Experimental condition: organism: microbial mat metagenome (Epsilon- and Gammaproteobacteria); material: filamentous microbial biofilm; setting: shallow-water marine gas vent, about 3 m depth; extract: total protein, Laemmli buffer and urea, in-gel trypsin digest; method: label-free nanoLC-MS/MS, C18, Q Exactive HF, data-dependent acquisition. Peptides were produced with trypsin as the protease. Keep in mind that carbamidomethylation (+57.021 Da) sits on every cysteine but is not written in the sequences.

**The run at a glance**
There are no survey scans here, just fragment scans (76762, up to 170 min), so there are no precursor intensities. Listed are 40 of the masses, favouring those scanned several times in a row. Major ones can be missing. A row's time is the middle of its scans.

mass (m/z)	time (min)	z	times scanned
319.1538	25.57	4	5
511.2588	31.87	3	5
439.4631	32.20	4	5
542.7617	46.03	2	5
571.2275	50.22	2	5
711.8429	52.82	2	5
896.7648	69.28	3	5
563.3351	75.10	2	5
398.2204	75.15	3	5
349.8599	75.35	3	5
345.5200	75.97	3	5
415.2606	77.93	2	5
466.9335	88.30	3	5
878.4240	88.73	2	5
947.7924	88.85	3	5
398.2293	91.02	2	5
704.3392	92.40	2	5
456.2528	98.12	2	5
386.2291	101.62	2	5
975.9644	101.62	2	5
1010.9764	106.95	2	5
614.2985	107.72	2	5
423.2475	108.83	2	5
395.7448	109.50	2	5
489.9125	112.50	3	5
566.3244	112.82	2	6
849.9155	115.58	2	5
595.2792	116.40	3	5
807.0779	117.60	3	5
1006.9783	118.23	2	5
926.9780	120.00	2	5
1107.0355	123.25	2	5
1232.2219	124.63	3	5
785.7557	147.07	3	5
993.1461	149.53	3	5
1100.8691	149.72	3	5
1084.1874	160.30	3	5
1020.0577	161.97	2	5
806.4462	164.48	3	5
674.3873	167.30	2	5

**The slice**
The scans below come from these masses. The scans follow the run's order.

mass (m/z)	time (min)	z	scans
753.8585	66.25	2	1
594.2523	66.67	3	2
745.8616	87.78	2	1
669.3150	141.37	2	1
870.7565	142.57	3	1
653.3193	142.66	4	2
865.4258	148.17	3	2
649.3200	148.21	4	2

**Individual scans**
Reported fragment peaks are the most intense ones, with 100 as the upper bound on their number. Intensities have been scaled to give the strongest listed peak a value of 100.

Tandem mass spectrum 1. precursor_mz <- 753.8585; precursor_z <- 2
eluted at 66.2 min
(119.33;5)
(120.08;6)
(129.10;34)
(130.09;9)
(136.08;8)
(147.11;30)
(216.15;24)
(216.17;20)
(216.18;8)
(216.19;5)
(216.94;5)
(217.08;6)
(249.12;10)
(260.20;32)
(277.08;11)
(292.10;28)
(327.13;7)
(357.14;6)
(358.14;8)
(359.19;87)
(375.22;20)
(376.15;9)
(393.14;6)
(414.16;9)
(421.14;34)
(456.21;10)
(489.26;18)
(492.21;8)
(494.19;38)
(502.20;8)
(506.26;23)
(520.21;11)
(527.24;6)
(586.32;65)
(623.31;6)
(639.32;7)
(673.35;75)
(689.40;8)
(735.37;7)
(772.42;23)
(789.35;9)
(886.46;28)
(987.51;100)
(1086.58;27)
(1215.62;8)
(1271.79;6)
Likeliest peptide: SGM(ox)EVTNVSPNDLK
Confidence: secure, 99%
Fragment assignments: y9 = 987.51, y6 = 673.35, y5 = 586.32, b4 = 421.14, y1-H2O = 129.10, y2 = 260.20, y1 = 147.11, b3 = 292.10, y8 = 886.46, y10 = 1086.58, y7 = 772.42, y3 = 375.22, y4 = 489.26, b5 = 520.21, internal M(ox)E = 277.08, b5-CH4SO = 456.21, y1-NH3 = 130.09, internal SPND = 414.16, internal M(ox)EV = 376.15, b5-H2O = 502.20, y11 = 1215.62, internal M(ox)EV-H2O = 358.14, internal PND = 327.13, a4 = 393.14, b4-CH4SO = 357.14

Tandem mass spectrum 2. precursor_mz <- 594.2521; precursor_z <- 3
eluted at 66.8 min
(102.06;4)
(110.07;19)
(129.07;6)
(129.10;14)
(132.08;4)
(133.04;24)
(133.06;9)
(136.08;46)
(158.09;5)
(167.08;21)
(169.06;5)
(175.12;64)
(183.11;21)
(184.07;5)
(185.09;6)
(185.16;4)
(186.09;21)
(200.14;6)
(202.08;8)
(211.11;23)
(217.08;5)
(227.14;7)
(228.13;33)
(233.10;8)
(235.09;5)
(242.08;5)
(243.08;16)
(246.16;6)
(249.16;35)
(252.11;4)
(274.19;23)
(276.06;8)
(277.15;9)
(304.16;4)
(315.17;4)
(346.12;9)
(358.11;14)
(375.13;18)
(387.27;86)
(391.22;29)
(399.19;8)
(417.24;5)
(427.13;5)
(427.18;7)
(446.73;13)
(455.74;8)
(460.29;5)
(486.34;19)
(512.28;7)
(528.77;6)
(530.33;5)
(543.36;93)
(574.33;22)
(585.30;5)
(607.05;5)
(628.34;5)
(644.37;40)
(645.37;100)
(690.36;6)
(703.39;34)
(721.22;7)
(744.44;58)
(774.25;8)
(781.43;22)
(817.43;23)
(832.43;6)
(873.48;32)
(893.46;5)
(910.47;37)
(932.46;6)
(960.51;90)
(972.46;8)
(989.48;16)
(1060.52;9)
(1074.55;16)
Likeliest peptide: unassigned
Several fragments fit a peptide of similar m/z: LNSEVANTLAR/2 at m/z 594.32, with y1 = 175.12, b2 = 228.13, y2 = 246.16, b3 = 315.17, y4 = 460.29, y5 = 574.33, y6 = 645.37, y7 = 744.44, y8 = 873.48, y9 = 960.51, y10 = 1074.55

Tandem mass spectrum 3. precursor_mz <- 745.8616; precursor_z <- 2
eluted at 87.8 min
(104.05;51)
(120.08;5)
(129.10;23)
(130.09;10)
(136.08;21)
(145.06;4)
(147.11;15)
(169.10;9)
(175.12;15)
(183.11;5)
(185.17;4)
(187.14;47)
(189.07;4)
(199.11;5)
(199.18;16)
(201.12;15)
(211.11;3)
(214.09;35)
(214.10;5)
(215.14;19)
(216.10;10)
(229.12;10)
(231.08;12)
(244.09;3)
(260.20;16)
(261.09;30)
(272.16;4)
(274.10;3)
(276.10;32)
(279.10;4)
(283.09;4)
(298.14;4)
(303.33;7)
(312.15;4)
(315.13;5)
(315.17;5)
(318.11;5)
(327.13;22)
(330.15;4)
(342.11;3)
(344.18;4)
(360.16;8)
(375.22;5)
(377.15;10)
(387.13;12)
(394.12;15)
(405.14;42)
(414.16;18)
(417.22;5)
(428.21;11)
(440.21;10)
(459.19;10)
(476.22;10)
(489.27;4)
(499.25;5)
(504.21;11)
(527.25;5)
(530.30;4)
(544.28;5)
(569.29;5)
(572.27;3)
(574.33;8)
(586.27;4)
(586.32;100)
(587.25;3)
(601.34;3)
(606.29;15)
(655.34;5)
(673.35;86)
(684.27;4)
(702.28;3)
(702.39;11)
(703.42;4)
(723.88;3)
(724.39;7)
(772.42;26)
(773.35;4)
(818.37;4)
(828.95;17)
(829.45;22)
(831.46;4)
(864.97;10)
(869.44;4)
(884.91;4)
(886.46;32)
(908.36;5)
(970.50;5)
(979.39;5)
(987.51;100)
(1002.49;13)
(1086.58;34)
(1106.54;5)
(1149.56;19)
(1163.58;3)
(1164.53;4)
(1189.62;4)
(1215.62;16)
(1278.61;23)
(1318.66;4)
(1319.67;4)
Relative to scan 1, this peptide measures about 15.99 Da lighter. Recurring here: scan 1's y4, y5, y6, y7, y8, y9, y10 and y11. Moved by the same mass: that scan's b3 to 276.10, b4 to 405.14, b5 to 504.21.
Likeliest peptide: SGMEVTNVSPNDLK
Confidence: secure, 99%
Fragment assignments: y5 = 586.32, y9 = 987.51, y6 = 673.35, M immonium = 104.05, b4 = 405.14, y10 = 1086.58, b3 = 276.10, y8 = 886.46, internal ME = 261.09, y7 = 772.42, y1-H2O = 129.10, internal PND = 327.13, internal SPND = 414.16, y11 = 1215.62, y2 = 260.20, internal VT = 201.12, y1 = 147.11, b4-H2O = 387.13, b5 = 504.21, a4 = 377.15, a5 = 476.22, internal EV = 229.12, internal TN = 216.10, internal PNDL = 440.21, y1-NH3 = 130.09, internal MEV = 360.16, y6-H2O = 655.34, internal VTN = 315.17, y3 = 375.22, internal VT-H2O = 183.11, y5-NH3 = 569.29, internal GME = 318.11, y8-NH3 = 869.44, y4 = 489.27, internal GM = 189.07, b2 = 145.06, b8 = 818.37, b6-H2O = 587.25, internal EV-H2O = 211.11, b7-NH3 = 702.28

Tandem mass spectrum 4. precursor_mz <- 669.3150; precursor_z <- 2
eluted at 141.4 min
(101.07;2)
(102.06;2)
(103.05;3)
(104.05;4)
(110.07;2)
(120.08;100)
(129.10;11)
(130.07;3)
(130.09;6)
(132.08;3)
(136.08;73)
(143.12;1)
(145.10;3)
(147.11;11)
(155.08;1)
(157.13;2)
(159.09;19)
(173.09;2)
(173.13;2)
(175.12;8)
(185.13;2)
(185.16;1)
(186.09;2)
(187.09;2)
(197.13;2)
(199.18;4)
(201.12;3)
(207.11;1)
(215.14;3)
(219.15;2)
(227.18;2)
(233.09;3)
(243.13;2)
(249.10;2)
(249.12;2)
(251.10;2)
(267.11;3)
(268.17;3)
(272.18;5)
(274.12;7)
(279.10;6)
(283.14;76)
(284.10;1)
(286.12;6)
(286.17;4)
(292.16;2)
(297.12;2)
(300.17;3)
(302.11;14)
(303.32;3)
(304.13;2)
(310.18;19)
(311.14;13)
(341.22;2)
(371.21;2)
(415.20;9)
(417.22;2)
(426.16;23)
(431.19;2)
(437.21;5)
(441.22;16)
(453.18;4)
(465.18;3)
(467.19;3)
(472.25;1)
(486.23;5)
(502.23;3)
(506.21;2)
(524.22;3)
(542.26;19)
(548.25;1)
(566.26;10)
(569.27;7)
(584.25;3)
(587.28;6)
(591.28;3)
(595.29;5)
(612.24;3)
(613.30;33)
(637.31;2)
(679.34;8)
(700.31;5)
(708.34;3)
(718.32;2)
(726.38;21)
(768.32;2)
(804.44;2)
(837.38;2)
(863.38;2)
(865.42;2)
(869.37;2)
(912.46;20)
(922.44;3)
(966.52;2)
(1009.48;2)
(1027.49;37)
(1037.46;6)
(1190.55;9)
Likeliest peptide: FYDWIATMYK
Confidence: secure, 99%
Fragment assignments: F immonium = 120.08, a2 = 283.14, Y immonium = 136.08, y8 = 1027.49, y5 = 613.30, b3 = 426.16, y6 = 726.38, y7 = 912.46, W immonium = 159.09, y2 = 310.18, y4 = 542.26, y3 = 441.22, internal DW = 302.11, b2 = 311.14, y1-H2O = 129.10, y1 = 147.11, y9 = 1190.55, internal DWI = 415.20, internal DW-CO = 274.12, y1-NH3 = 130.09, internal ATM-H2O = 286.12, internal YD = 279.10, internal WI-CO = 272.18, internal DWIA = 486.23, y5-H2O = 595.29, internal IAT = 286.17, M immonium = 104.05, internal YDW = 465.18, internal AT-CO = 145.10, internal TM = 233.09, internal IAT-H2O = 268.17, internal ATMY = 467.19, internal WI = 300.17, a4 = 584.25, b4 = 612.24, y8-H2O = 1009.48, y2-H2O = 292.16, internal ATM = 304.13, internal IA-CO = 157.13, internal AT = 173.09, internal WIA = 371.21, internal YD-CO = 251.10, internal IA = 185.13, internal IATM = 417.22, internal AT-H2O = 155.08, internal WIAT = 472.25

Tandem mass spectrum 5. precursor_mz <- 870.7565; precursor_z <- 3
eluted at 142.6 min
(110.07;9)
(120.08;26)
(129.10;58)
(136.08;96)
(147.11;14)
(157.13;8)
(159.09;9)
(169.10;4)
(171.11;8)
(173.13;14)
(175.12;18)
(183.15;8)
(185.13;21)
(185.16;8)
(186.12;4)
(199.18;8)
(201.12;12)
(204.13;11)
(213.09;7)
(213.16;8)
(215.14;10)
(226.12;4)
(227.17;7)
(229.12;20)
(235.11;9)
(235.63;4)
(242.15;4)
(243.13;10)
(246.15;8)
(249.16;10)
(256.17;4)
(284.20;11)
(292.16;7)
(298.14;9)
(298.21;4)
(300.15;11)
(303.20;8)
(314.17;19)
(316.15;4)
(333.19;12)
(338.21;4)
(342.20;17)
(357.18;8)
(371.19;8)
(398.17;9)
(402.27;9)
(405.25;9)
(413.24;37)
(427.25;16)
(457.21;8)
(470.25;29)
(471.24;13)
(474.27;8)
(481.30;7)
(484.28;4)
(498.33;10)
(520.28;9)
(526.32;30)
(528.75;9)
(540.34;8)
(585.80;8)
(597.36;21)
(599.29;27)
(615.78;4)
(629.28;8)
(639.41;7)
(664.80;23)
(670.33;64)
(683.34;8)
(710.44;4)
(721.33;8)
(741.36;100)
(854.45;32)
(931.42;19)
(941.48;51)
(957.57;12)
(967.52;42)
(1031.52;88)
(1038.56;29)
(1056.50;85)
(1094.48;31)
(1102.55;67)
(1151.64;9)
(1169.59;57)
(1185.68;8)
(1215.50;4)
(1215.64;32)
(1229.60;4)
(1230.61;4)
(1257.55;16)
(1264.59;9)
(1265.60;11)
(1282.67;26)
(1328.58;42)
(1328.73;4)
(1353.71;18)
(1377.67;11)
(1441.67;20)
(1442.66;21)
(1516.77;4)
Likeliest peptide: KYIDYTM(ox)YYALLDSLAAEHSAR
Confidence: secure, 99%
Fragment assignments: y7 = 741.36, Y immonium = 136.08, y10 = 1056.50, y6 = 670.33, y11 = 1169.59, y9 = 941.48, b10 = 1328.58, internal ALLD = 413.24, y8 = 854.45, b8 = 1094.48, y4 = 470.25, y5 = 599.29, y12 = 1282.67, b10++ = 664.80, internal AL = 185.13, b11 isotope = 1442.66, b11 = 1441.67, internal ID = 229.12, b7 = 931.42, y13 = 1353.71, y1 = 175.12, internal LLD = 342.20, b9 = 1257.55, internal SL-CO = 173.13, y9++ = 471.24, y3 = 333.19, internal SL = 201.12, b10-CH4SO isotope = 1265.60, b11-CH4SO = 1377.67, b10-CH4SO = 1264.59, H immonium = 110.07, internal YYA = 398.17, b4 = 520.28, b3 = 405.25, internal YA = 235.11, internal LDS-H2O = 298.14, y10++ = 528.75, internal AL-CO = 157.13, y7++ = 371.19, internal LL-CO = 199.18, y2 = 246.15, b7-H2O++ = 457.21, b9++ = 629.28, b5 = 683.34, b11++ = 721.33, b2 = 292.16, internal LL = 227.17, internal ALL = 298.21, internal LAA = 256.17, internal LDS = 316.15, y14 = 1516.77, y4++ = 235.63

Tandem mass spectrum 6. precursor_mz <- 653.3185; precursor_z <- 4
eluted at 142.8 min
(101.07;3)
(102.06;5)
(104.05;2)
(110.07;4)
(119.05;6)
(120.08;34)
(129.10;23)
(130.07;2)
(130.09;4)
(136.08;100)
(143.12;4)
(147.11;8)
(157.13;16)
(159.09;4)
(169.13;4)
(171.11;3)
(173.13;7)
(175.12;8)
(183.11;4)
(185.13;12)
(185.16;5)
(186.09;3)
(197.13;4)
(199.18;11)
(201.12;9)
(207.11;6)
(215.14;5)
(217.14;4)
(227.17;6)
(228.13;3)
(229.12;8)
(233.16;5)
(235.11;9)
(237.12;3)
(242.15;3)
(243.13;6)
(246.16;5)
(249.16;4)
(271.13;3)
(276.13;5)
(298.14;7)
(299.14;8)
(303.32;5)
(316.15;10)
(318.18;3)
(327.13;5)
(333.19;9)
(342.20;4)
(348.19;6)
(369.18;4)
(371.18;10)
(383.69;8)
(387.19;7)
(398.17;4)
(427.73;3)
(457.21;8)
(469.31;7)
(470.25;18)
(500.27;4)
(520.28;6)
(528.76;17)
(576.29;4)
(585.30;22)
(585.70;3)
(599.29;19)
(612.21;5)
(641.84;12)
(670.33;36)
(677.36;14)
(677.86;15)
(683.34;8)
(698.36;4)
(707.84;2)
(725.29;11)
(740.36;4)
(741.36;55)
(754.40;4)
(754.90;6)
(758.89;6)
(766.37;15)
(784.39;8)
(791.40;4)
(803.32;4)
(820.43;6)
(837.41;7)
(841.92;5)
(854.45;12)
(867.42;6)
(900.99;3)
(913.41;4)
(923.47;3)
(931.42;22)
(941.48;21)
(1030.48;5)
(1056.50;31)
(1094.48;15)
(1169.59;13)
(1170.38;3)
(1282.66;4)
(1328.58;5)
Same neutral mass as scan 5, at another charge and at about the same time. The peaks in common include scan 5's y7, y7++, y8, y9, y10, y10++, y11 and y12.
Likeliest peptide: KYIDYTM(ox)YYALLDSLAAEHSAR
Confidence: secure, 99%
Fragment assignments: Y immonium = 136.08, y7 = 741.36, y6 = 670.33, y10 = 1056.50, b7 = 931.42, y11++ = 585.30, y9 = 941.48, y5 = 599.29, y4 = 470.25, y10++ = 528.76, internal AL-CO = 157.13, b8 = 1094.48, y13++ isotope = 677.86, b6-H2O = 766.37, y13++ = 677.36, y11 = 1169.59, internal AL = 185.13, y12++ = 641.84, y8 = 854.45, internal LL-CO = 199.18, y7++ = 371.18, internal LDS = 316.15, internal YA = 235.11, y3 = 333.19, internal SL = 201.12, internal YY-CO = 299.14, b6 = 784.39, b6-H2O++ = 383.69, y1 = 175.12, b5 = 683.34, internal ID = 229.12, b7-H2O++ = 457.21, internal SL-CO = 173.13, internal LDS-H2O = 298.14, internal DSLA = 387.19, internal LL = 227.17, internal YAL = 348.19, internal YA-CO = 207.11, b7-CH4SO = 867.42, b4 = 520.28, y14++ = 758.89, E immonium = 102.06, b8-CH4SO = 1030.48, y2 = 246.16, internal YY = 327.13, b10 = 1328.58, internal LLD = 342.20, internal YYA = 398.17, H immonium = 110.07, y11-H2O++ = 576.29, y12 = 1282.66, b7-H2O = 913.41, internal SL-H2O = 183.11, y9-H2O = 923.47, y8++ = 427.73, M immonium = 104.05

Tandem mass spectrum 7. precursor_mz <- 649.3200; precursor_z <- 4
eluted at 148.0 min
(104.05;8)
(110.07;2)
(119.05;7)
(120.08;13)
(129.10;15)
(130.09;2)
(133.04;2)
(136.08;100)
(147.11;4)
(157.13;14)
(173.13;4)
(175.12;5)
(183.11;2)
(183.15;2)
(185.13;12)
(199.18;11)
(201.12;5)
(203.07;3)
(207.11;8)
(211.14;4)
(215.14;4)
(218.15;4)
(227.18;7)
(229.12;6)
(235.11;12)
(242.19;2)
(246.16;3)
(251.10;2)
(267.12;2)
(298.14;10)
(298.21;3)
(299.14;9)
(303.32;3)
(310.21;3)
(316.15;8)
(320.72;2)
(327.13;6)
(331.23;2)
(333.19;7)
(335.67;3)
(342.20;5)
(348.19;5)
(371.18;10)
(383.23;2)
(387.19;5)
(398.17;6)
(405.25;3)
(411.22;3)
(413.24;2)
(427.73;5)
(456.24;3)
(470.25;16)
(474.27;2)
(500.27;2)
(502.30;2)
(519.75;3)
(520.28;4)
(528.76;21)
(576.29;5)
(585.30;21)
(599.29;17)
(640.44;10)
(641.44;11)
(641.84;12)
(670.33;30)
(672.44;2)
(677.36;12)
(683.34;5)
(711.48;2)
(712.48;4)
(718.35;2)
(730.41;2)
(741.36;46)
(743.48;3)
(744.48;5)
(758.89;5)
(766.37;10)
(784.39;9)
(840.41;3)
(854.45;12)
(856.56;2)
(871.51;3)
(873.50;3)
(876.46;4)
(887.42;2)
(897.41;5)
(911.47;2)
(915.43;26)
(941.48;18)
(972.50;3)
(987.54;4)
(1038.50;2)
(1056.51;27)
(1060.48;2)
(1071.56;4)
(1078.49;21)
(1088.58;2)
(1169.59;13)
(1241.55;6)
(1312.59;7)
Against scan 6, the neutral mass is about 15.99 Da lighter. Shared peaks include scan 6's y9, y10, y10++, y11, y11++, y12++, y13++ and y14++. Moved by the same mass: that scan's b7 to 915.43, b8 to 1078.49, b10 to 1312.59.
Likeliest peptide: KYIDYTMYYALLDSLAAEHSAR
Confidence: secure, 99%
Fragment assignments: Y immonium = 136.08, y7 = 741.36, y6 = 670.33, y10 = 1056.51, b7 = 915.43, y11++ = 585.30, b8 = 1078.49, y10++ = 528.76, y9 = 941.48, y5 = 599.29, y4 = 470.25, internal AL-CO = 157.13, y11 = 1169.59, internal AL = 185.13, y12++ = 641.84, internal YA = 235.11, y13++ = 677.36, y8 = 854.45, internal LL-CO = 199.18, internal LDS-H2O = 298.14, y7++ = 371.18, b6-H2O = 766.37, internal YY-CO = 299.14, b6 = 784.39, M immonium = 104.05, internal LDS = 316.15, internal YA-CO = 207.11, y3 = 333.19, internal LL = 227.18, b10 = 1312.59, b9 = 1241.55, internal YY = 327.13, internal ID = 229.12, internal YYA = 398.17, internal SL = 201.12, y14++ = 758.89, internal LLD = 342.20, y1 = 175.12, y11-H2O++ = 576.29, internal YAL = 348.19, b5 = 683.34, internal DSLA = 387.19, y8++ = 427.73, b7-H2O = 897.41, internal SL-CO = 173.13, b4 = 520.28, y2 = 246.16, y6++ = 335.67, internal DS = 203.07, b3 = 405.25, internal ALL = 298.21, y10-H2O++ = 519.75, b8-H2O = 1060.48, internal SL-H2O = 183.11, H immonium = 110.07, y10-H2O = 1038.50, internal ALLD = 413.24

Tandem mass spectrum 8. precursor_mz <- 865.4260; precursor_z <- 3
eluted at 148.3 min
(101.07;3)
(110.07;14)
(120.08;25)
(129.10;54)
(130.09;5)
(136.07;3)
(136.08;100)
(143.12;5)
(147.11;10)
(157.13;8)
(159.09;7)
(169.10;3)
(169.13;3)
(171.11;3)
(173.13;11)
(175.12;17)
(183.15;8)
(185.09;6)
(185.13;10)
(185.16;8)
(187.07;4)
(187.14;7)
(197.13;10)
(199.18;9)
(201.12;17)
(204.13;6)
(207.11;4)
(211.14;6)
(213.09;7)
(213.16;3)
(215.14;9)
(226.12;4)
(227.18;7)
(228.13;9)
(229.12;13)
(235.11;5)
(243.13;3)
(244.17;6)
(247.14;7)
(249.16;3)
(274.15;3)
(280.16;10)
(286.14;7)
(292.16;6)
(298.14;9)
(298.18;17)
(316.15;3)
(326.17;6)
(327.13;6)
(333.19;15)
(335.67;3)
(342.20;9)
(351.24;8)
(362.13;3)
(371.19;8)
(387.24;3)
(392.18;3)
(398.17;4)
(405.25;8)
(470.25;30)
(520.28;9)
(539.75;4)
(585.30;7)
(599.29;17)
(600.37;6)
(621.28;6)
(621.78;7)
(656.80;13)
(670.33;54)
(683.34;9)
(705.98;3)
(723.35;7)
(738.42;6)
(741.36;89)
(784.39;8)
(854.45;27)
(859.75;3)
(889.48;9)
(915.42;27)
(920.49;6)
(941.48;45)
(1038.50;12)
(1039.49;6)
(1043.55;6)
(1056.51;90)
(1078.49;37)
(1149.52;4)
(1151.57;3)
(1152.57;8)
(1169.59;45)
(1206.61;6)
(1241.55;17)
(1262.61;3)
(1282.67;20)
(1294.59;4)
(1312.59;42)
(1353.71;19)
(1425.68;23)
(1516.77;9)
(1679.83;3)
Same neutral mass as scan 7, at another charge and at about the same time. Recurring here: scan 7's y6++, y7, y7++, y8, y9, y10, y11 and y11++.
Likeliest peptide: KYIDYTMYYALLDSLAAEHSAR
Confidence: secure, 99%
Fragment assignments: Y immonium = 136.08, y10 = 1056.51, y7 = 741.36, y6 = 670.33, y11 = 1169.59, y9 = 941.48, b10 = 1312.59, b8 = 1078.49, y4 = 470.25, b7 = 915.42, y8 = 854.45, b11 = 1425.68, y12 = 1282.67, y13 = 1353.71, y1 = 175.12, y5 = 599.29, internal SL = 201.12, b9 = 1241.55, y3 = 333.19, H immonium = 110.07, b10++ = 656.80, internal ID = 229.12, y10-H2O = 1038.50, internal SL-CO = 173.13, internal AL = 185.13, internal LL-CO = 199.18, internal LDS-H2O = 298.14, b5 = 683.34, internal LLD = 342.20, y14 = 1516.77, b4 = 520.28, b6 = 784.39, y11-NH3 = 1152.57, y7++ = 371.19, internal AL-CO = 157.13, b3 = 405.25, b9++ isotope = 621.78, y11++ = 585.30, y7-H2O = 723.35, internal LL = 227.18, b9++ = 621.28, b2 = 292.16, internal YY = 327.13, internal YA = 235.11, b10-H2O = 1294.59, b8++ = 539.75, internal YYA = 398.17, internal YA-CO = 207.11, internal YID = 392.18, b3-H2O = 387.24, y11-H2O = 1151.57, internal LDS = 316.15, y6++ = 335.67, b2-H2O = 274.15, p-NH3+++ = 859.75, y15 = 1679.83

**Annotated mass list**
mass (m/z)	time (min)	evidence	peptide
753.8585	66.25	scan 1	SGM(ox)EVTNVSPNDLK
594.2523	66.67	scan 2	unassigned
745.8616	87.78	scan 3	SGMEVTNVSPNDLK
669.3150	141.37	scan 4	FYDWIATMYK
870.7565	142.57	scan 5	KYIDYTM(ox)YYALLDSLAAEHSAR
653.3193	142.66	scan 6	KYIDYTM(ox)YYALLDSLAAEHSAR
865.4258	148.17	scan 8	KYIDYTMYYALLDSLAAEHSAR
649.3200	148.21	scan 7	KYIDYTMYYALLDSLAAEHSAR